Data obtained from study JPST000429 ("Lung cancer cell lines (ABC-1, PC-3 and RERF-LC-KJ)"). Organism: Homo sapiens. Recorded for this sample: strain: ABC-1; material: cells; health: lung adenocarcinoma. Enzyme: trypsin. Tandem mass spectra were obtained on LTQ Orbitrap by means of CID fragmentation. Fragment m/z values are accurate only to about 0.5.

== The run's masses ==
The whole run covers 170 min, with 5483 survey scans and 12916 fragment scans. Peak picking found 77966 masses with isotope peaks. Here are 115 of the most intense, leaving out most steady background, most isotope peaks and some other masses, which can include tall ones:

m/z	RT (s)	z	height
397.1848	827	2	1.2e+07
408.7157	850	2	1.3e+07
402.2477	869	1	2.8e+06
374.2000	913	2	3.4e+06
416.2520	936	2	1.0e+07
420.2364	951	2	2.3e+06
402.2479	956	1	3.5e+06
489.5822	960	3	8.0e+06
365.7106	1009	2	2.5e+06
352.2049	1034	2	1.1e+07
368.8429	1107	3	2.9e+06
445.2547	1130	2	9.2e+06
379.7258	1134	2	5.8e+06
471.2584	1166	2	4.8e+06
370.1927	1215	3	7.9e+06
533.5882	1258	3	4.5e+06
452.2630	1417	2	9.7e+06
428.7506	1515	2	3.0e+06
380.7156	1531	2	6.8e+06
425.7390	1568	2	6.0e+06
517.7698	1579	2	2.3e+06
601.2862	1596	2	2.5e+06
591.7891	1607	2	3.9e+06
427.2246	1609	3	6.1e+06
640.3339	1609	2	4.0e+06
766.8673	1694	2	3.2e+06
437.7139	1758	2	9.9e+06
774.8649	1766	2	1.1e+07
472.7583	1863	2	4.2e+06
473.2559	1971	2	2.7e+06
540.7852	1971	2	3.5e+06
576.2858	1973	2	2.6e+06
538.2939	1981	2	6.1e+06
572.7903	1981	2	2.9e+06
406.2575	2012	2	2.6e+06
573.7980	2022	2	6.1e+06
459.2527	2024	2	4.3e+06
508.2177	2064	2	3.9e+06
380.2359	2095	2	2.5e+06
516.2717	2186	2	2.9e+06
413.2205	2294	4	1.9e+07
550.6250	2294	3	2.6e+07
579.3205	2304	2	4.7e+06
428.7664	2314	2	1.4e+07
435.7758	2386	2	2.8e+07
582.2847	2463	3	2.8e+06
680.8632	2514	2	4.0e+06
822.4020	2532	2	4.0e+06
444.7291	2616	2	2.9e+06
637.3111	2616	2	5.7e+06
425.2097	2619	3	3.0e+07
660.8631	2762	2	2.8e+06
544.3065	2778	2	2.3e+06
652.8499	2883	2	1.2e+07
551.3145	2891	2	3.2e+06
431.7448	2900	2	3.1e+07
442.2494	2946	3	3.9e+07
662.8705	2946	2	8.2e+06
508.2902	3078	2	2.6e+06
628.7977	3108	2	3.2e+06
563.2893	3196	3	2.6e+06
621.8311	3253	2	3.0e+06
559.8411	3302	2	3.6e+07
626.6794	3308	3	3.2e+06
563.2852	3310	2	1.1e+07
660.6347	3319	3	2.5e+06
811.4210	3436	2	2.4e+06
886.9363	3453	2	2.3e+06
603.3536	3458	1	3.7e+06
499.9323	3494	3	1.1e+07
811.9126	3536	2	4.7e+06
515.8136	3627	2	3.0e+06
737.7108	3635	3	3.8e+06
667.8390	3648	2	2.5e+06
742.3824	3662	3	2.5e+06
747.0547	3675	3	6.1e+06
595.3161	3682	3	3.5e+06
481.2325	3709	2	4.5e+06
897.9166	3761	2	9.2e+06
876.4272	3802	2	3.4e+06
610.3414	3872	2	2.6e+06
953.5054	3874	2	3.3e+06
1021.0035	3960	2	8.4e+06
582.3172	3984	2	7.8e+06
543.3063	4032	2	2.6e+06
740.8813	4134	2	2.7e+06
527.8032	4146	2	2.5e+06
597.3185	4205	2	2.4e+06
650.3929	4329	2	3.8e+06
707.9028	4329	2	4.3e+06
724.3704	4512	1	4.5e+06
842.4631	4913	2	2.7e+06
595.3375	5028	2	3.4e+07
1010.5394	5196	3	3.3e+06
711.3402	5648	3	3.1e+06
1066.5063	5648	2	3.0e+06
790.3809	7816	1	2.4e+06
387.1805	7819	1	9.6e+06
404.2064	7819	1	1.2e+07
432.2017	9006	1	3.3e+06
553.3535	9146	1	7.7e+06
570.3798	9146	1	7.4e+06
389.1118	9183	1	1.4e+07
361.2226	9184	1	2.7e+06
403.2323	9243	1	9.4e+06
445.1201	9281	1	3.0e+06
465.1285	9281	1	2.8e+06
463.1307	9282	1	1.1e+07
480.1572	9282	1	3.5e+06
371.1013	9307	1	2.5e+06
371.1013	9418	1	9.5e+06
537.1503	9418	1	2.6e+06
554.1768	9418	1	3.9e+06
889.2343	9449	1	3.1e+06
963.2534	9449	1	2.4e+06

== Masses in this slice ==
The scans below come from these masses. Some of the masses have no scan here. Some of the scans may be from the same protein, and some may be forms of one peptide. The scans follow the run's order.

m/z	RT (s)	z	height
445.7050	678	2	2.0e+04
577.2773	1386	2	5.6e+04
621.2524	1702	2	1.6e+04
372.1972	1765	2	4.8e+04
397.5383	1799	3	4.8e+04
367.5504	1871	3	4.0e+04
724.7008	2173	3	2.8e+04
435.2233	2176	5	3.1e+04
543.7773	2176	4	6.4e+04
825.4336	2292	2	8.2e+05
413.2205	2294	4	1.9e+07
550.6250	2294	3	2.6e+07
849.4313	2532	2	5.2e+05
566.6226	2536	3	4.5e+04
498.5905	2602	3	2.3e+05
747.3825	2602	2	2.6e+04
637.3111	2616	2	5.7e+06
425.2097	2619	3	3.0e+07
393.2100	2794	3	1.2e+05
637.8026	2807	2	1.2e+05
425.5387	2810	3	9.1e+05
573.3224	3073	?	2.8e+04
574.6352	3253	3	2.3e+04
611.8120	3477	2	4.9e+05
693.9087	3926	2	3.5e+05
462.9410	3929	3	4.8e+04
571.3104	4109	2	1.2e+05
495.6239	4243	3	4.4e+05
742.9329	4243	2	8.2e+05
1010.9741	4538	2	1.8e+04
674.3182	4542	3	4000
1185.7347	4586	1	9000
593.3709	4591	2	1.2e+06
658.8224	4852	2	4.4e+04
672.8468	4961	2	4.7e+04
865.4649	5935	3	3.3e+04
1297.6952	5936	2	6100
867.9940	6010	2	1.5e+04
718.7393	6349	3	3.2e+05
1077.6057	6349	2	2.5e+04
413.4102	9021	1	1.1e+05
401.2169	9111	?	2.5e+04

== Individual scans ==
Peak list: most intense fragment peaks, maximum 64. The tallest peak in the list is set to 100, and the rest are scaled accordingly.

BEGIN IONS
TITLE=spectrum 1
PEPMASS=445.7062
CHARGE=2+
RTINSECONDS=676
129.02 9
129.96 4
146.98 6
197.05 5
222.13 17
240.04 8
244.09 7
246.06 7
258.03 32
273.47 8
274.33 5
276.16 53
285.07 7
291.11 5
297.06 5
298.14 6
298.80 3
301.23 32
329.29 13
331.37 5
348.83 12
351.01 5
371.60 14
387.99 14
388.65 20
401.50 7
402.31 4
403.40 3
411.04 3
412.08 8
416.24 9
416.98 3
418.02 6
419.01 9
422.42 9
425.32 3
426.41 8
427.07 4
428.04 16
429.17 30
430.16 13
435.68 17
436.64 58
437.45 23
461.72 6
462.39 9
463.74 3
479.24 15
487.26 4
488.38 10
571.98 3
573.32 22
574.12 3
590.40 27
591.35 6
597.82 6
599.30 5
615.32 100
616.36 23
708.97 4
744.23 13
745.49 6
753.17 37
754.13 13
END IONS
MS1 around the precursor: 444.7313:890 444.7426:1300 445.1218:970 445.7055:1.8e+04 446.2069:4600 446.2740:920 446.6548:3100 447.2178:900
Interpretation: HYQGEEK - confident
Marked peaks:
y1-H2O: 129.02
y1: 146.98
y2: 276.16
b2: 301.23
b3-H2O: 411.04
b3-NH3: 412.08
b3: 429.17
precursor-H2O++: 436.64
y4: 462.39
y5-NH3: 573.32
y5: 590.40
y5 isotope: 591.35
b5: 615.32
b5 isotope: 616.36
b6: 744.23
y6: 753.17
y6 isotope: 754.13

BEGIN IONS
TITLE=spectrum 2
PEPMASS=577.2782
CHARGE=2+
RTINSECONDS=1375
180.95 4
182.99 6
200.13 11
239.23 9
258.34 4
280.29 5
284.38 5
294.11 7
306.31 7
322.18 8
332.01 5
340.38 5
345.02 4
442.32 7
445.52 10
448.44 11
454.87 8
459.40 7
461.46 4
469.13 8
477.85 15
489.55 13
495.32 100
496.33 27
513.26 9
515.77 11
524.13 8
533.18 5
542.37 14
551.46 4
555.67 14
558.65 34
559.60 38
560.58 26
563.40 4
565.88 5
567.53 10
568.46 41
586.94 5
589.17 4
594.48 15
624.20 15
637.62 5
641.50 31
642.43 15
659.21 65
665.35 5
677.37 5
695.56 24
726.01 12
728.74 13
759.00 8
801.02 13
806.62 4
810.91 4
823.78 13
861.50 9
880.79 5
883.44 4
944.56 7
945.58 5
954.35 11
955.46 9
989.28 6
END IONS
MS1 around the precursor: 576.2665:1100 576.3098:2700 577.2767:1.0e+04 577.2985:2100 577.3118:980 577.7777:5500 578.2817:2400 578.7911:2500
Interpretation: AQMQTVPNAGH - confident
Marked peaks:
b2: 200.13
y3: 284.38
b4-NH3: 442.32
b4: 459.40
y9++: 477.85
y5: 495.32
y5 isotope: 496.33
b5-H2O: 542.37
precursor-H2O++: 568.46
y6: 594.48
b6-H2O: 641.50
b6: 659.21
y7-H2O: 677.37
y7: 695.56
y8-NH3: 806.62
y9: 954.35

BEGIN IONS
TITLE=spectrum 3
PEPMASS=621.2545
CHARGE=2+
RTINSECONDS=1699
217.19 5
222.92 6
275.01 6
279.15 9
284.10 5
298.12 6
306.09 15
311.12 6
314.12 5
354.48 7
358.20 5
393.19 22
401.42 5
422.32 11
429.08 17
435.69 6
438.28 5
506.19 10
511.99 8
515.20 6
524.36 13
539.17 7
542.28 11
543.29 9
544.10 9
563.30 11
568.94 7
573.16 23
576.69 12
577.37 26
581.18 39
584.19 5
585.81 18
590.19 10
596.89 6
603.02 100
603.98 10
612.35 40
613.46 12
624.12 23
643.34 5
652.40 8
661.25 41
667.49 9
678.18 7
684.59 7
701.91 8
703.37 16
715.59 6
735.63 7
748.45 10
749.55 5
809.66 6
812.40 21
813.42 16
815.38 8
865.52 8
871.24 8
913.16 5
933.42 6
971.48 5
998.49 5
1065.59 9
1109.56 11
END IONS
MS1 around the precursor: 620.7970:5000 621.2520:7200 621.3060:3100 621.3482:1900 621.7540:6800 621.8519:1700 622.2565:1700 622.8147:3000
Interpretation: SWNSDASTSEAS - confident
Marked peaks:
y3: 306.09
y4: 393.19
y6-H2O: 563.30
b5-NH3: 573.16
y6: 581.18
b5: 590.19
precursor-H2O++: 612.35
b6-H2O: 643.34
y7: 652.40
b6: 661.25

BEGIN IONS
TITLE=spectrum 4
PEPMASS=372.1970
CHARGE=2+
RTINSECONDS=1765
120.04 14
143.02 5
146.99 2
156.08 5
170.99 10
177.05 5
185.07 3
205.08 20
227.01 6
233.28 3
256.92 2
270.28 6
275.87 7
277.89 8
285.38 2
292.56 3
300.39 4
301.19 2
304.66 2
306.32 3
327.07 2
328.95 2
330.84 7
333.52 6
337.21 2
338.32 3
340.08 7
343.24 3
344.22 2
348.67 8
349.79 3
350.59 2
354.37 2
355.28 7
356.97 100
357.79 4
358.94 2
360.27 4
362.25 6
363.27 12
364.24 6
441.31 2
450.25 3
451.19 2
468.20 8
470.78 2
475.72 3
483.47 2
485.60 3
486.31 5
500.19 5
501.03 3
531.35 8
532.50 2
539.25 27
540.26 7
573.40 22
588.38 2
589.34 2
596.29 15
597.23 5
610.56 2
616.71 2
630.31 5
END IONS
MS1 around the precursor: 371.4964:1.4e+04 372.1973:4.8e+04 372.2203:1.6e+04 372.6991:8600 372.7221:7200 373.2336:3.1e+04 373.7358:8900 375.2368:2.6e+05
Interpretation: not identified

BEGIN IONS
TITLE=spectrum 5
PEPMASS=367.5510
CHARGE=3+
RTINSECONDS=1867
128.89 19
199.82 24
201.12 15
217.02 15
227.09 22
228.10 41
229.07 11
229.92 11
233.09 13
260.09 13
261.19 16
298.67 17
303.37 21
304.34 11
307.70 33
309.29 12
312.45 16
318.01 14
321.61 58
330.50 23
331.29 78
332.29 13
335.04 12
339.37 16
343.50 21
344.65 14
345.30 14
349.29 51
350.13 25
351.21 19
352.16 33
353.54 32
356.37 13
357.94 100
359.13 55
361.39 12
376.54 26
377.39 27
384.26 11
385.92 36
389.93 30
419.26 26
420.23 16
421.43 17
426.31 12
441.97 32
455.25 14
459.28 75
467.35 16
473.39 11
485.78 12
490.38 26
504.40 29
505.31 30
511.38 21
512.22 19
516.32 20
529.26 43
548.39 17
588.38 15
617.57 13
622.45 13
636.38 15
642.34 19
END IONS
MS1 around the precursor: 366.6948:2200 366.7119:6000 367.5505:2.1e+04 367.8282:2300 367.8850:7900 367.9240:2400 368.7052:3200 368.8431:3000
Interpretation: LKGDDLQAIK - tentative
Marked peaks:
y2: 260.09
b6++: 321.61
y3: 331.29
b7++: 385.92
b8++ or y8-H2O++: 421.43
y4: 459.28
b5: 529.26
b6: 642.34

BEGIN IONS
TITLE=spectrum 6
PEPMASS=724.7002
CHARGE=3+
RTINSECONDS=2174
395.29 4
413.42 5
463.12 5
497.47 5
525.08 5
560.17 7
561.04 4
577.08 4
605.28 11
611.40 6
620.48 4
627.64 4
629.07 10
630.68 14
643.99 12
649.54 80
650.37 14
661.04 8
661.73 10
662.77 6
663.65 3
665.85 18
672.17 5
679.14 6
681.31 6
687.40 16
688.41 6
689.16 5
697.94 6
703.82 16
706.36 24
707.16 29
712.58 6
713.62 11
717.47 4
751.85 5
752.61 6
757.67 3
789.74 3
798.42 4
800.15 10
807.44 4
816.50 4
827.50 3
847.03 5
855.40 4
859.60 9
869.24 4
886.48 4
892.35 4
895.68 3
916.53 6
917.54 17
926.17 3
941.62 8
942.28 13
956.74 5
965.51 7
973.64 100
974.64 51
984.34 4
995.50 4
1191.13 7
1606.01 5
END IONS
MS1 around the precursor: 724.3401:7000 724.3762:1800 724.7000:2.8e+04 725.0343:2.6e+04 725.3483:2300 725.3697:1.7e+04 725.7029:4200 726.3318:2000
Interpretation: LLGGNSQFVHPSHHPEIM[+15.9949]R - confident
Marked peaks:
y9++: 560.17
y10++: 629.07
y16+++: 630.68
y17+++: 649.54
y18+++: 687.40
y12++: 751.85
y6: 798.42
y14++: 859.60
b17++: 926.17
y17++: 973.64

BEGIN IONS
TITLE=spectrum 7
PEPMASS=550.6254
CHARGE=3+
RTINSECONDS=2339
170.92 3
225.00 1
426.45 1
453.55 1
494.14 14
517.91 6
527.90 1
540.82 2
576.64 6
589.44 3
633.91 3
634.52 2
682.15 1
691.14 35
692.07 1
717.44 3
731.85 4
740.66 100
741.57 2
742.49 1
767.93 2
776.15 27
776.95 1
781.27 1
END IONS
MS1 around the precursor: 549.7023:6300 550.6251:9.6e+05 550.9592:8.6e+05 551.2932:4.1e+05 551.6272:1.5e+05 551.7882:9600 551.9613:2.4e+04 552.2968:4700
Interpretation: VAVNDAHLLQYNHR - confident
Marked peaks:
y12+++: 494.14
y13+++: 517.91
y8++: 540.82
y9++: 576.64
y4: 589.44
y10++: 633.91
y11++: 691.14
y5: 717.44
y12++: 740.66
y13++: 776.15

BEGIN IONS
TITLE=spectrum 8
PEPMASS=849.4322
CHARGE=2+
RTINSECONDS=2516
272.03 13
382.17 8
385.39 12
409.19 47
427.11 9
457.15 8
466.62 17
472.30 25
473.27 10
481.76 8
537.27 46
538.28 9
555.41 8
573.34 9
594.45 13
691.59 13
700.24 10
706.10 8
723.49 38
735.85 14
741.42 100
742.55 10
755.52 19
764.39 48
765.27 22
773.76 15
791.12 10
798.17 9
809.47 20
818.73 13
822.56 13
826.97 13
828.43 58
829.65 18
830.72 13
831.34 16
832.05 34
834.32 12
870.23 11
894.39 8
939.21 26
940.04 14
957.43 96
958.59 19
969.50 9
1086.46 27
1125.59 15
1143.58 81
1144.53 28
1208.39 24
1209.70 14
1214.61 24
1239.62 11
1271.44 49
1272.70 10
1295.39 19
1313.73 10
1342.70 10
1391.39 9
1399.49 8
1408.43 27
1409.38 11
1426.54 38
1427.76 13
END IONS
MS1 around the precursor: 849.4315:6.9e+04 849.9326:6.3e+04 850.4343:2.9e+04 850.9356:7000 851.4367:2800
Interpretation: GLGAGAGAGEESPATSLPR - confident
Marked peaks:
y2: 272.03
y3: 385.39
b6-H2O: 409.19
b6: 427.11
y4: 472.30
y4 isotope: 473.27
b8-H2O: 537.27
b8-H2O isotope: 538.28
b8 or y5-H2O: 555.41
y5: 573.34
y15++: 700.24
y16++: 735.85
y7: 741.42
y7 isotope: 742.55
y17++: 764.39
y8: 828.43
y9 or b12: 957.43
y10: 1086.46
b14 or y11-H2O: 1125.59
y11: 1143.58
y11 isotope: 1144.53
y12: 1214.61
y13: 1271.44
b16: 1313.73
y14: 1342.70
b17: 1426.54

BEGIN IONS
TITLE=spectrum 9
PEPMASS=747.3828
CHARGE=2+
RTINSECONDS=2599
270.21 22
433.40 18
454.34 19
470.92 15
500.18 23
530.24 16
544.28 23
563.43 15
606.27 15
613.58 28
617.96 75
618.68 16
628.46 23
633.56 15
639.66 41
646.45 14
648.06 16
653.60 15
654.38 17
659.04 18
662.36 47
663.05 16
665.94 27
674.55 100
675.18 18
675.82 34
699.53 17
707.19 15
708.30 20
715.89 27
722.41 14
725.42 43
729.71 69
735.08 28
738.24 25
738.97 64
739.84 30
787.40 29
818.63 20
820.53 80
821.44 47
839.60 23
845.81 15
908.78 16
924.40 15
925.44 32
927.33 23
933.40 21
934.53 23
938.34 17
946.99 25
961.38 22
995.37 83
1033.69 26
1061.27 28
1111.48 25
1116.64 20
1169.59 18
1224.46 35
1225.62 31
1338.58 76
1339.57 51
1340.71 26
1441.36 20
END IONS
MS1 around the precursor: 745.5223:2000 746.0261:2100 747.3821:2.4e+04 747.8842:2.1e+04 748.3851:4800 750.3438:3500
Interpretation: VAVNDAHLLQYNH - confident
Marked peaks:
b3 or y2: 270.21
y11++: 662.36
b7: 707.19
precursor-H2O++: 738.24
y6: 787.40
b8: 820.53
b8 isotope: 821.44
y7: 924.40
b9: 933.40
y8: 995.37
y10: 1224.46
y10 isotope: 1225.62
b12: 1338.58
b12 isotope: 1339.57

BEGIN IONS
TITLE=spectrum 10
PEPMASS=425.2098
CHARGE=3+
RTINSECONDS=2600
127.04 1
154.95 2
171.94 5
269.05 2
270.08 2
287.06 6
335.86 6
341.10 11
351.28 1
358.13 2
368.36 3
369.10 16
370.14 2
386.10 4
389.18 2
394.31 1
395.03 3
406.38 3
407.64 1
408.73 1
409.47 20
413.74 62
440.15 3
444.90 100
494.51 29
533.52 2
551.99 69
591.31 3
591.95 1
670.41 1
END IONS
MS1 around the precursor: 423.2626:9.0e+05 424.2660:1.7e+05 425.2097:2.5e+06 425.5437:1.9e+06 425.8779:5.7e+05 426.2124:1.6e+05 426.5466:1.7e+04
Interpretation: GNDVAFHFNPR - confident
Marked peaks:
b2: 171.94
b3-H2O: 269.05
b3: 287.06
y5++: 335.86
b4-NH3 or y3-NH3: 369.10
y10+++: 406.38
y6++: 409.47
b5-NH3: 440.15
y7++ or b8++: 444.90
y8++: 494.51
y9++: 551.99

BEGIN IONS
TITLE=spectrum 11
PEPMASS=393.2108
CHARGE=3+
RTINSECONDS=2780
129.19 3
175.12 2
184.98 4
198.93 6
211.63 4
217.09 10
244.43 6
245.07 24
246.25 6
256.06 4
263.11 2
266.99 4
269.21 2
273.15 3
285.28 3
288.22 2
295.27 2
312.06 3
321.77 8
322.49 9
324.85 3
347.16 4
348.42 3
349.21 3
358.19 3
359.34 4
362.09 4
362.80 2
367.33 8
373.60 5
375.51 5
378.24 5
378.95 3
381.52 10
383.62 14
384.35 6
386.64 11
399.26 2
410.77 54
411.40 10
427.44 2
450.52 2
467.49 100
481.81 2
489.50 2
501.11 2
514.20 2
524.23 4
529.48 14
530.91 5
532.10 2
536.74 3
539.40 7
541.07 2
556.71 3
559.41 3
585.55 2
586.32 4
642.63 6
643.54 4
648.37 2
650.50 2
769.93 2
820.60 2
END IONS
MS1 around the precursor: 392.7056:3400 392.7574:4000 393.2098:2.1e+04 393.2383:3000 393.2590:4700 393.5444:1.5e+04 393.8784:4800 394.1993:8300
Interpretation: KDYQGPGTRR - leaning
Marked peaks:
y1: 175.12
y3++: 217.09
y4++: 245.07
y6++: 322.49
y7++: 386.64
y8++: 467.49
y5: 586.32

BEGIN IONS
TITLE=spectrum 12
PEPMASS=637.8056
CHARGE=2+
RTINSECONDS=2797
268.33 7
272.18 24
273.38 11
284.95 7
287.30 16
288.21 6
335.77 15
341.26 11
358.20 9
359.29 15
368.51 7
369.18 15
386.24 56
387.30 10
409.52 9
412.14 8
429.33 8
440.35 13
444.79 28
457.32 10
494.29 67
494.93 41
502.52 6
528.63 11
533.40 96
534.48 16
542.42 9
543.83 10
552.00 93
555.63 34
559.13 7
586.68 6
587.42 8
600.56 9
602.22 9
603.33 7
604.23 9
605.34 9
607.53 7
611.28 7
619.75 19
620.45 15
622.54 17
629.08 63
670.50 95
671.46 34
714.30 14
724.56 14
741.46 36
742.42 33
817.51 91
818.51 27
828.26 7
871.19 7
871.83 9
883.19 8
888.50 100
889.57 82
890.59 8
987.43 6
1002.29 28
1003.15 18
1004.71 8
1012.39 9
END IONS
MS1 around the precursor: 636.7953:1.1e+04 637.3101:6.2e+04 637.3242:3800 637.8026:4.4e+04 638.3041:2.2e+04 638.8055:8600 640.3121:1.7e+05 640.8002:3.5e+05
Relative to scan 10, this peptide measures about 0.99 Da heavier. Shared peaks include that scan's y5++, y6++, y8++ and y9++.
Interpretation: GN[+0.9840]DVAFHFNPR - fairly confident
Marked peaks:
y2: 272.18
y5++: 335.77
a4: 359.29
b4-H2O or y3-NH3: 369.18
y3: 386.24
y6++: 409.52
b5-H2O: 440.35
y7++: 444.79
y8++: 494.29
y4: 533.40
y4 isotope: 534.48
y9++: 552.00
b6-H2O: 587.42
b6: 605.34
precursor-H2O++: 629.08
y5: 670.50
y5 isotope: 671.46
y6: 817.51
y6 isotope: 818.51
y7: 888.50
y8: 987.43

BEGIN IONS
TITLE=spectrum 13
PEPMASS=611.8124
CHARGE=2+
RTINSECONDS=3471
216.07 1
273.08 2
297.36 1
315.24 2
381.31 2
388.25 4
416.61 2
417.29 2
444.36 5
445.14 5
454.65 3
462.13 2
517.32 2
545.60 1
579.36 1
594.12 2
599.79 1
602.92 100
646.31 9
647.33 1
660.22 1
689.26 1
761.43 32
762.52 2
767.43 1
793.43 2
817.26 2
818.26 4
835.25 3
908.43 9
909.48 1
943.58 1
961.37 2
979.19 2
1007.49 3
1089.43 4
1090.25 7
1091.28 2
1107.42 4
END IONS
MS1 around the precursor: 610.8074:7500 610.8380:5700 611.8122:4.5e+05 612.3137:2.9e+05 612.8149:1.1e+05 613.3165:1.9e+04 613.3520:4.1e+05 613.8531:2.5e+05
Interpretation: QSVFPFESGKP - confident
Marked peaks:
b3: 315.24
y4: 388.25
b4-H2O: 444.36
y8++: 454.65
b4: 462.13
precursor-H2O++: 602.92
y6-H2O: 646.31
y7: 761.43
y7 isotope: 762.52
b7-H2O: 817.26
b7-NH3: 818.26
b7: 835.25
y8: 908.43
y8 isotope: 909.48
y9: 1007.49
b10-H2O: 1089.43
b10: 1107.42

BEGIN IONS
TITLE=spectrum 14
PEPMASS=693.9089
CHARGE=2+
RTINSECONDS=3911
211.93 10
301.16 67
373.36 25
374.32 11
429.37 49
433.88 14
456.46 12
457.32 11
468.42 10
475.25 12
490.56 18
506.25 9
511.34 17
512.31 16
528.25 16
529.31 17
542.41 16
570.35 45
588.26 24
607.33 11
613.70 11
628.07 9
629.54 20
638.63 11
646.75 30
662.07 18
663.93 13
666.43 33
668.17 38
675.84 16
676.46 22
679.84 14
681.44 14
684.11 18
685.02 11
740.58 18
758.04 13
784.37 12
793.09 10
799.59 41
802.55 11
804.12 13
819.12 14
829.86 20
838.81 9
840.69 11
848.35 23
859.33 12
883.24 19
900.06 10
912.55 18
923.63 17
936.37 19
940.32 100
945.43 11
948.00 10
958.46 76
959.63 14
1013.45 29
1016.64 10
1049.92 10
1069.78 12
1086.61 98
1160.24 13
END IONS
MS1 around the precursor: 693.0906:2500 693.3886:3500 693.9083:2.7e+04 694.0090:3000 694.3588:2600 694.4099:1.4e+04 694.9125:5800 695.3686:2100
Interpretation: M[+15.9949]LITILGTVKPNA - confident
Marked peaks:
y3: 301.16
y4: 429.37
b4: 475.25
y5-NH3: 511.34
y5: 528.25
b5-H2O: 570.35
b5: 588.26
y6: 629.54
y8: 799.59
b8: 859.33
y9: 912.55
b9: 958.46
b9 isotope: 959.63
y10: 1013.45
b10: 1086.61

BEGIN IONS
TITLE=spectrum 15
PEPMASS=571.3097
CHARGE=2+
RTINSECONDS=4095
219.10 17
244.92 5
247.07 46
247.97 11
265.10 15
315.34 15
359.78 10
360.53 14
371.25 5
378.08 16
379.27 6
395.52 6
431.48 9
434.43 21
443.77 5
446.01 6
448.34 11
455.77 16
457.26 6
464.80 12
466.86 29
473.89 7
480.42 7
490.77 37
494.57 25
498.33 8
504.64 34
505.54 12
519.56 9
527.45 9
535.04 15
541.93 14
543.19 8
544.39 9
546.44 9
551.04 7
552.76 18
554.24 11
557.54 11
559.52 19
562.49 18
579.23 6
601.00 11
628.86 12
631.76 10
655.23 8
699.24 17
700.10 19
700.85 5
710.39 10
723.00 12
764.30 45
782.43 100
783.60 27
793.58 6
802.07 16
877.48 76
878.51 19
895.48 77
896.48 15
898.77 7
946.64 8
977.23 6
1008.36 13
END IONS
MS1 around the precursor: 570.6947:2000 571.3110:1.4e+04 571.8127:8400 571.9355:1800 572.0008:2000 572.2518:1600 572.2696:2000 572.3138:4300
Interpretation: VFIPHGLIMD - confident
Marked peaks:
a2: 219.10
b2: 247.07
y2: 265.10
y3: 378.08
y3 isotope: 379.27
y8++: 448.34
b4: 457.26
b9++: 504.64
precursor-H2O++: 562.49
b7: 764.30
y7: 782.43
y7 isotope: 783.60
b8: 877.48
b8 isotope: 878.51
y8: 895.48
y8 isotope: 896.48
b9: 1008.36

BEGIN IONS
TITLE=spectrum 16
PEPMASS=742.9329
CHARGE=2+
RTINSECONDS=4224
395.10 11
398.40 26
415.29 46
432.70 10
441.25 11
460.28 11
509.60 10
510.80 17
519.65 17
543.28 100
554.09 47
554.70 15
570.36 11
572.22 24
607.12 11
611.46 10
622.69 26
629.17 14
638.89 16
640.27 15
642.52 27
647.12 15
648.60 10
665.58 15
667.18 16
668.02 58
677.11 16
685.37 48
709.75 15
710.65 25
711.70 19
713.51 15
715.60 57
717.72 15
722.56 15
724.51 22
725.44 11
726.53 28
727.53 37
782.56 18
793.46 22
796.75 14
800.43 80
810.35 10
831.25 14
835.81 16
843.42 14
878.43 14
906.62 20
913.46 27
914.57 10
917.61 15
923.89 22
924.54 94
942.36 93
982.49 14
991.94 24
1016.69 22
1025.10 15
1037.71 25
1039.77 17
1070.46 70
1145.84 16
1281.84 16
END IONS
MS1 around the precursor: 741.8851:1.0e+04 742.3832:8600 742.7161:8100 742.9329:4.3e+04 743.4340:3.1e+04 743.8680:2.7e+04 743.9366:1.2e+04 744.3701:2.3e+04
Interpretation: MLITILGTVKPNAN - confident
Marked peaks:
y4: 415.29
b4-H2O: 441.25
y5: 543.28
b5: 572.22
b6: 685.37
y8: 800.43
b8: 843.42
y9: 913.46
y9 isotope: 914.57
b9-H2O: 924.54
b9: 942.36
b10: 1070.46
b12: 1281.84

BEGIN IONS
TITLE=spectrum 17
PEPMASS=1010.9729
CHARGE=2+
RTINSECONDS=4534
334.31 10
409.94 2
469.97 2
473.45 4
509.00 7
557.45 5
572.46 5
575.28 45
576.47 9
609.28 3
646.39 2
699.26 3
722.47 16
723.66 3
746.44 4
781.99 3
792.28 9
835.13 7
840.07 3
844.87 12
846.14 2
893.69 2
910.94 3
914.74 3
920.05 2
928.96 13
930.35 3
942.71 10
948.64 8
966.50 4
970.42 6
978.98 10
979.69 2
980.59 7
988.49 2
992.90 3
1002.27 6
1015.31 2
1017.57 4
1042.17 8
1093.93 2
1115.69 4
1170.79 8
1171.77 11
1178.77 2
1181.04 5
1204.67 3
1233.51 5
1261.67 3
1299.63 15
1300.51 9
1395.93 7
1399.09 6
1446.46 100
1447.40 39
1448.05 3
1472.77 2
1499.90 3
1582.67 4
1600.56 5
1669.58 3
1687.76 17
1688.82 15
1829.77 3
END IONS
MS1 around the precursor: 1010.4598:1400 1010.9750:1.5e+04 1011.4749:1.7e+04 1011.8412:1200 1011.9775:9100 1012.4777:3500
Interpretation: TLEEGHDFIQEFPGSPAF - confident
Marked peaks:
y3: 334.31
b4: 473.45
y6: 575.28
y6 isotope: 576.47
y7: 722.47
y7 isotope: 723.66
y13++: 746.44
b15++: 844.87
b10: 1170.79
b11: 1299.63
b11 isotope: 1300.51
b12: 1446.46
b12 isotope: 1447.40
b14-H2O: 1582.67
b14: 1600.56
b15: 1687.76
b15 isotope: 1688.82

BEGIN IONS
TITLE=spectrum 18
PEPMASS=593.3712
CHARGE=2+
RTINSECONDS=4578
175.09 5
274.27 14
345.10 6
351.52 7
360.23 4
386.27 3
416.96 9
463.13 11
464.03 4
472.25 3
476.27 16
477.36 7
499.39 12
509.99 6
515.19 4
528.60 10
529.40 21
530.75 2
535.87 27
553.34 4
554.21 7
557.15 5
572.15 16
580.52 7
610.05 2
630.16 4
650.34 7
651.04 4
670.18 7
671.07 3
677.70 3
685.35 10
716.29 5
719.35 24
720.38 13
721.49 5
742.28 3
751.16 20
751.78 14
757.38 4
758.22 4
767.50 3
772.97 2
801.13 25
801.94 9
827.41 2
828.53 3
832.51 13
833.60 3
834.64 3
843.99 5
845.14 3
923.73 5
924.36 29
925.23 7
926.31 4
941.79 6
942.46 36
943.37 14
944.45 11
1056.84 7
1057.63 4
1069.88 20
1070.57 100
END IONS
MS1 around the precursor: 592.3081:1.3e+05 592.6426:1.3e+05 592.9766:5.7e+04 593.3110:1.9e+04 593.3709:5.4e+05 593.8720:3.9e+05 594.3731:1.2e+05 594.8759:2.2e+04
Against scan 16, the neutral mass is about 299.12 Da lighter. Recurring here: that scan's b5, b6, b9 and b10.
Interpretation: MLITILGTVKP - confident
Marked peaks:
b10++: 535.87
b5-H2O: 554.21
b5: 572.15
b6: 685.35
b7: 742.28
y8: 828.53
b9-H2O or y9-NH3: 924.36
b9: 942.46
b9 isotope: 943.37
b10: 1070.57

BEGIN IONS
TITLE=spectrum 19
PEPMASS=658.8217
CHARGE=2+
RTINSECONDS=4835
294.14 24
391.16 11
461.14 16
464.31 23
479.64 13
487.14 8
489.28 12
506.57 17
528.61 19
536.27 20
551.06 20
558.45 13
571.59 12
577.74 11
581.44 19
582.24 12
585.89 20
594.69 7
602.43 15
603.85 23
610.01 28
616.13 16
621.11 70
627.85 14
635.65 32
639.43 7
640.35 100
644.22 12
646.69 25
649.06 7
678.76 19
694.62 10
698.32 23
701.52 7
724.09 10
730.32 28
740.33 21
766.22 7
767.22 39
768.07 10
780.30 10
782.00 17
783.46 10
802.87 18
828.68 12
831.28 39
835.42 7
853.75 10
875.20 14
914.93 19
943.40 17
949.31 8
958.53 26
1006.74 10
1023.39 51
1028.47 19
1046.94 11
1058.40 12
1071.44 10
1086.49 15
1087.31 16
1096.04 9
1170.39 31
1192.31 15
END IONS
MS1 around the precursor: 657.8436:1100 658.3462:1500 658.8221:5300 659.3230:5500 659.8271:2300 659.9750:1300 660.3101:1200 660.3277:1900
Interpretation: FYGPAGPYGIFAG - fairly confident
Marked peaks:
y3: 294.14
y5: 464.31
b5: 536.27
b8-H2O: 835.42
y10: 949.31
b10: 1023.39
b11: 1170.39

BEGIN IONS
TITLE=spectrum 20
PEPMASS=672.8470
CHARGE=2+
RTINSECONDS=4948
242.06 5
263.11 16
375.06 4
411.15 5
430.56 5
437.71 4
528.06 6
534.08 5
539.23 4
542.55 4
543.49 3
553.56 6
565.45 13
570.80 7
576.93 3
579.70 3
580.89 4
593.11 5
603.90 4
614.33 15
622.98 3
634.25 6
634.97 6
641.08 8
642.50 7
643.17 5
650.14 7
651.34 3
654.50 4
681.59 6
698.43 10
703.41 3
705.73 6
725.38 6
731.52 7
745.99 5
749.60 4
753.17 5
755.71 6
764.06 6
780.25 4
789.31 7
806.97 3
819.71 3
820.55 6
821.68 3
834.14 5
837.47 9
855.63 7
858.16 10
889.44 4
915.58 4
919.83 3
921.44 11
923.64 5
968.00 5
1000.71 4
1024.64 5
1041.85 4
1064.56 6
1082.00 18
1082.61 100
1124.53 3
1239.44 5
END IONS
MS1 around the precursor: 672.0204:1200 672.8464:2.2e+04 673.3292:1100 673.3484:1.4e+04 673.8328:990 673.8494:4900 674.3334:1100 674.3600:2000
Interpretation: GGGEELAQLAGVPF - tentative
Marked peaks:
y2: 263.11
b7: 614.33
b8-NH3: 725.38
y7: 731.52
b9-H2O: 837.47
b9: 855.63
y9: 915.58
b12-H2O: 1064.56
b12: 1082.61

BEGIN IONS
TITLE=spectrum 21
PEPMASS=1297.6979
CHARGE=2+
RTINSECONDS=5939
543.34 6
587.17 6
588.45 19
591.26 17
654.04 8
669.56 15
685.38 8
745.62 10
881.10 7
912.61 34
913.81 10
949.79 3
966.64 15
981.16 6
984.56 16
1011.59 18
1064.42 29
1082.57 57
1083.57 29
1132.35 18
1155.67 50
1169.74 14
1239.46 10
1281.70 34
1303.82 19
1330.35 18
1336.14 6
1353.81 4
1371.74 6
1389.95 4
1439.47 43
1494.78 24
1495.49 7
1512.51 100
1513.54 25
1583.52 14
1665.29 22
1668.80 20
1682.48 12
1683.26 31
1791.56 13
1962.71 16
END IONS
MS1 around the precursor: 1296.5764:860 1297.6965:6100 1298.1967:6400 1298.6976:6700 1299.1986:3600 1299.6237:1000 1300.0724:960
Interpretation: GGGEELAQLAGVPFLGSVPLDPALMR - fairly confident
Marked peaks:
b6: 543.34
y5: 587.17
y6-NH3: 685.38
y8: 912.61
b11-NH3: 966.64
y9: 1011.59
b12-H2O: 1064.42
b12: 1082.57
b12 isotope: 1083.57
y11: 1155.67
b15: 1439.47
y14-H2O: 1494.78
y14: 1512.51
y14 isotope: 1513.54
y16: 1668.80

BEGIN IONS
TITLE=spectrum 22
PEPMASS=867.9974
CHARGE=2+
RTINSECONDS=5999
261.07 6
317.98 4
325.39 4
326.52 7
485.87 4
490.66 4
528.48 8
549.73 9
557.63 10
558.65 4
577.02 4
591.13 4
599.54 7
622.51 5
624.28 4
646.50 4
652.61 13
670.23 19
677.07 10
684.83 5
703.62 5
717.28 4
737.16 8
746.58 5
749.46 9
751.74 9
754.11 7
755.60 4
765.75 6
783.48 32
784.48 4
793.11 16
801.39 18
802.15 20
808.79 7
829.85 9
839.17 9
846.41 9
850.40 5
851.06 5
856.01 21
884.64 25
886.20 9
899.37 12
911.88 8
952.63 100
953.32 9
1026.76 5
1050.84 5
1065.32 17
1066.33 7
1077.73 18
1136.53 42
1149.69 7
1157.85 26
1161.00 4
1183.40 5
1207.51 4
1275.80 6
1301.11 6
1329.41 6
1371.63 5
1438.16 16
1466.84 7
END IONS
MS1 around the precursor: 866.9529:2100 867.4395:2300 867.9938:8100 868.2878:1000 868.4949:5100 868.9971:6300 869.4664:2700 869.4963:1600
Interpretation: LLDGEAALPAVVFLHGL - confident
Marked peaks:
b7: 670.23
b8: 783.48
y9: 952.63
y10: 1065.32
y10 isotope: 1066.33
y11: 1136.53
b12: 1149.69
y12: 1207.51

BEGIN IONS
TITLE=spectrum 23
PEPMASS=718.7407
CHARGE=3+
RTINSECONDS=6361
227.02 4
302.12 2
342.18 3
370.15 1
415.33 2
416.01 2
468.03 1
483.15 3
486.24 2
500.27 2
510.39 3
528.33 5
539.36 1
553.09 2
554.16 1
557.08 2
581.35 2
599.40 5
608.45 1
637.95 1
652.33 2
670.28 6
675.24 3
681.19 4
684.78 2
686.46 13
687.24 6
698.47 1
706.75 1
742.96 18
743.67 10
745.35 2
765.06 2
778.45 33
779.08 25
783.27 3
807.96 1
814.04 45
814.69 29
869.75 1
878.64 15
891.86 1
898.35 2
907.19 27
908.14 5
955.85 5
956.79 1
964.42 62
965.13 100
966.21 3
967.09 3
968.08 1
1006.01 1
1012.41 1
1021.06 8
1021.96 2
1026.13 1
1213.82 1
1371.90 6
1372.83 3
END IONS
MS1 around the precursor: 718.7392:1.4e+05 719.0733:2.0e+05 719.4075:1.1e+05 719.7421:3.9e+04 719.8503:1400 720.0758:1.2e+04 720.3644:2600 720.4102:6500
Interpretation: LLDGEAALPAVVFLHGLFGSK - confident
Marked peaks:
b3: 342.18
b5-H2O: 510.39
b5: 528.33
b6: 599.40
b7-H2O: 652.33
b7: 670.28
y20+++: 681.19
y13++: 686.46
y14++: 742.96
y7: 745.35
y15++: 778.45
y16++: 814.04
y17++: 878.64
y18++: 907.19
y19++: 964.42
y20++: 1021.06
y13: 1371.90
y13 isotope: 1372.83

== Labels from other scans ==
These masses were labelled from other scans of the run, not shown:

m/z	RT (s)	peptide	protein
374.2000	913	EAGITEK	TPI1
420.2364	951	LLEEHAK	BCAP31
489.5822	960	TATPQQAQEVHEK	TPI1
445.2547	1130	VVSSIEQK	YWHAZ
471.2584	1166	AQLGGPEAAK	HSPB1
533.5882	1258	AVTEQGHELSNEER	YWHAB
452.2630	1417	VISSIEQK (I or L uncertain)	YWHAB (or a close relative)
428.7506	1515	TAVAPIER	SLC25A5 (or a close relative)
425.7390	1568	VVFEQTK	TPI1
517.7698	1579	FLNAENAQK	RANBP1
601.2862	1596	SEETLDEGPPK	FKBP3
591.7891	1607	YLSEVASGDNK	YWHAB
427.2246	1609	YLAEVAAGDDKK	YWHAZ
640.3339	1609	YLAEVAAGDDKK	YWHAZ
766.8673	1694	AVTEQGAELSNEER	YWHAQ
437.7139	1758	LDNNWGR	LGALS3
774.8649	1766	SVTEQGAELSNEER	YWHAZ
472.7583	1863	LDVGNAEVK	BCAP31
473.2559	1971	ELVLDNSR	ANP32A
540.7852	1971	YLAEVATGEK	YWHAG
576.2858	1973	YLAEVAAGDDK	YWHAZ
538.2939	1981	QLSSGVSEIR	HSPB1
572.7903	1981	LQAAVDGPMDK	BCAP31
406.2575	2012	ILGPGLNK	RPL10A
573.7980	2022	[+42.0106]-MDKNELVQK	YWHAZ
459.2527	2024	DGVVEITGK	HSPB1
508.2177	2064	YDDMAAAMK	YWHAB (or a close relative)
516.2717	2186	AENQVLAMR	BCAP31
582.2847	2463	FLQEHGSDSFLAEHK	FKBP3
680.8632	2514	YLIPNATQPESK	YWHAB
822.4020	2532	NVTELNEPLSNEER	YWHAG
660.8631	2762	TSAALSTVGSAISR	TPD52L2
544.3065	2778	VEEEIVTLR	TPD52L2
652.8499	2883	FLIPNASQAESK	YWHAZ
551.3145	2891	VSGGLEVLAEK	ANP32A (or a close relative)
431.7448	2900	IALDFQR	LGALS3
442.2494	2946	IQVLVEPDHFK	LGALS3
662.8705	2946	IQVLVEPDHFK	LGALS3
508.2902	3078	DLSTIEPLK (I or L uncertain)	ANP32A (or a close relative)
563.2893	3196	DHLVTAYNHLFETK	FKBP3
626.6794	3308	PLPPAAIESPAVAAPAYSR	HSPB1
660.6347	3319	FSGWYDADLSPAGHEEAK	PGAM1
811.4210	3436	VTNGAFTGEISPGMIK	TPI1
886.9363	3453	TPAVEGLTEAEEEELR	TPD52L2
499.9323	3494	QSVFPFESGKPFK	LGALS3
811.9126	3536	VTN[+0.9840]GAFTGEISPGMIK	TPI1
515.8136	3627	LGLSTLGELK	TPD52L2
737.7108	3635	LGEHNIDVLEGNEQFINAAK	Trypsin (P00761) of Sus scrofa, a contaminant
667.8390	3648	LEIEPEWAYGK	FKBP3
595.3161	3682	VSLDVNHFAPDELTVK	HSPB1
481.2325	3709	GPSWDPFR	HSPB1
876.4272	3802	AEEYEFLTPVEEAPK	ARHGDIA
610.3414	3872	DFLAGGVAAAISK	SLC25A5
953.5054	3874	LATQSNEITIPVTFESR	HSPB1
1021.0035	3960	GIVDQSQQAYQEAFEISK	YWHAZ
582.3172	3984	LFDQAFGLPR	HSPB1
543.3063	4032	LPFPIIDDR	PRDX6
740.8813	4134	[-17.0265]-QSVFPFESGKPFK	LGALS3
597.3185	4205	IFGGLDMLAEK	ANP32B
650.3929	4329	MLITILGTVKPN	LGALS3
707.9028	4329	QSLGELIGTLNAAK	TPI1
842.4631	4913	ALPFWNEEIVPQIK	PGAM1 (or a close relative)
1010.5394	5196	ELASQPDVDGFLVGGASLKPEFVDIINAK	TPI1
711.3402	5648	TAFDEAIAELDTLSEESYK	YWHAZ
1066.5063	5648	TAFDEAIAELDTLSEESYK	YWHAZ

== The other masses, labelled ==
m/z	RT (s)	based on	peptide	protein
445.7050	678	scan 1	HYQGEEK	GTF2F2
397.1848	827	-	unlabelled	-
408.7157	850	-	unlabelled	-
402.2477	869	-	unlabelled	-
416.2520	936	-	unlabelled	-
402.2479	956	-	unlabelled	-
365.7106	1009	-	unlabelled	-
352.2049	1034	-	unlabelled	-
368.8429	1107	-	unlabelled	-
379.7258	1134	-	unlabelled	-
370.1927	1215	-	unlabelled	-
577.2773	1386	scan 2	AQMQTVPNAGH	ABHD11
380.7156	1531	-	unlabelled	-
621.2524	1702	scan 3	SWNSDASTSEAS	FADD
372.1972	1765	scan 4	unlabelled	-
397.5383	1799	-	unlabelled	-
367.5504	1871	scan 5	LKGDDLQAIK (uncertain)	HNRNPC (or a close relative), if the peptide is right
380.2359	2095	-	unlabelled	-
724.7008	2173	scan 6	LLGGNSQFVHPSHHPEIM[+15.9949]R	ABHD11
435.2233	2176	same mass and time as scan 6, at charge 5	LLGGNSQFVHPSHHPEIM[+15.9949]R	ABHD11
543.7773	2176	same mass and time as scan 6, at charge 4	LLGGNSQFVHPSHHPEIM[+15.9949]R	ABHD11
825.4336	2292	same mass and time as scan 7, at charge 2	VAVNDAHLLQYNHR	LGALS3
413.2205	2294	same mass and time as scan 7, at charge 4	VAVNDAHLLQYNHR	LGALS3
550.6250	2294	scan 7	VAVNDAHLLQYNHR	LGALS3
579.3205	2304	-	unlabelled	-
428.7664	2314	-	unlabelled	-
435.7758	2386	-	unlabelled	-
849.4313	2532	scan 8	GLGAGAGAGEESPATSLPR	PGRMC2
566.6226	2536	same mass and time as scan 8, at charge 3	GLGAGAGAGEESPATSLPR	PGRMC2
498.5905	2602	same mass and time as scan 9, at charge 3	VAVNDAHLLQYNH	LGALS3
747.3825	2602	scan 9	VAVNDAHLLQYNH	LGALS3
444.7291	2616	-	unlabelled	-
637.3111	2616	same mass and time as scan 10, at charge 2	GNDVAFHFNPR	LGALS3
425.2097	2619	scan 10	GNDVAFHFNPR	LGALS3
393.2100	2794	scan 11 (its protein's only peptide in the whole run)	KDYQGPGTRR (uncertain)	DYRK1B, if the peptide is right (rests on one peptide)
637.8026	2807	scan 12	GN[+0.9840]DVAFHFNPR	LGALS3
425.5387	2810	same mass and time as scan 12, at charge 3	GN[+0.9840]DVAFHFNPR	LGALS3
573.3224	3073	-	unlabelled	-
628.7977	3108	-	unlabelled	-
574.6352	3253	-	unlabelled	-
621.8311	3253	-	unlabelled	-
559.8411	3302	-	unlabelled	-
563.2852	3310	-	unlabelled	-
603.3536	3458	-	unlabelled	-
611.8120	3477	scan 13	QSVFPFESGKP	LGALS3
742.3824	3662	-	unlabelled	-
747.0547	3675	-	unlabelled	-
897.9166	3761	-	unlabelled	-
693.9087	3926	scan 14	M[+15.9949]LITILGTVKPNA	LGALS3
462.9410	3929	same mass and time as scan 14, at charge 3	M[+15.9949]LITILGTVKPNA	LGALS3
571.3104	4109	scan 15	VFIPHGLIMD	HPRT1
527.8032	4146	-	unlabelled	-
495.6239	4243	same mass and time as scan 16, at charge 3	MLITILGTVKPNAN	LGALS3
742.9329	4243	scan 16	MLITILGTVKPNAN	LGALS3
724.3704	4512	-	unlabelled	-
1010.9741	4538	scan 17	TLEEGHDFIQEFPGSPAF	NUBP2
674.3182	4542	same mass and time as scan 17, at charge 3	TLEEGHDFIQEFPGSPAF	NUBP2
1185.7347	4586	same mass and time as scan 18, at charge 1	MLITILGTVKP	LGALS3
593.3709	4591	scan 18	MLITILGTVKP	LGALS3
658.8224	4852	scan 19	FYGPAGPYGIFAG	PGRMC2
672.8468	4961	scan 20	GGGEELAQLAGVPF (uncertain)	NUBP2, if the peptide is right
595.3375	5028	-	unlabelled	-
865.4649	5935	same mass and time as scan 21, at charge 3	GGGEELAQLAGVPFLGSVPLDPALMR	NUBP2
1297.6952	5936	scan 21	GGGEELAQLAGVPFLGSVPLDPALMR	NUBP2
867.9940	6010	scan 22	LLDGEAALPAVVFLHGL	ABHD11
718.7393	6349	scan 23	LLDGEAALPAVVFLHGLFGSK	ABHD11
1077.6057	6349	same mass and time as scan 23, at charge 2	LLDGEAALPAVVFLHGLFGSK	ABHD11
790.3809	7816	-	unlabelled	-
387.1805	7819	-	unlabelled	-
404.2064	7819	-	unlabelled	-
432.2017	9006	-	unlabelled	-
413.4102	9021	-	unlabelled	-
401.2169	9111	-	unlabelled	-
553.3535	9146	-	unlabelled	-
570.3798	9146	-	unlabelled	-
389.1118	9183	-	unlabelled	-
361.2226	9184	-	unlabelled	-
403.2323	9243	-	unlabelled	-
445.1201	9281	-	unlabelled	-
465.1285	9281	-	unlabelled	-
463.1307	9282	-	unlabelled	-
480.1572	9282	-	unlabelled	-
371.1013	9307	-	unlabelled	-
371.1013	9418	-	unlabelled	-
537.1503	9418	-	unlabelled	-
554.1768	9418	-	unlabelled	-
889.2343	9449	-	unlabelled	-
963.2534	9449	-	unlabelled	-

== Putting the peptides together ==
- Scans 2, 6, 22 and 23: 4 peptides of sn-1-specific diacylglycerol lipase ABHD11 (ABHD11, Q8NFV4). These scans cover residues 50-70, 254-272 and 277-287 of its 306 residues.
- Scans 7, 9, 10, 12, 13, 14, 16 and 18: 7 peptides of Galectin-3 (LGALS3, P17931). These scans cover residues 130-143, 152-162, 187-197 and 211-224 of its 250 residues.
- Scans 8 and 19: 2 peptides of Membrane-associated progesterone receptor component 2 (PGRMC2, O15173). These scans cover residues 79-97 and 136-148 of its 223 residues.
- Scans 17 and 21: 2 peptides of Cytosolic Fe-S cluster assembly factor NUBP2 (NUBP2, Q9Y5Y2). These scans cover residues 209-252 of its 271 residues. Scan 20 may belong here too.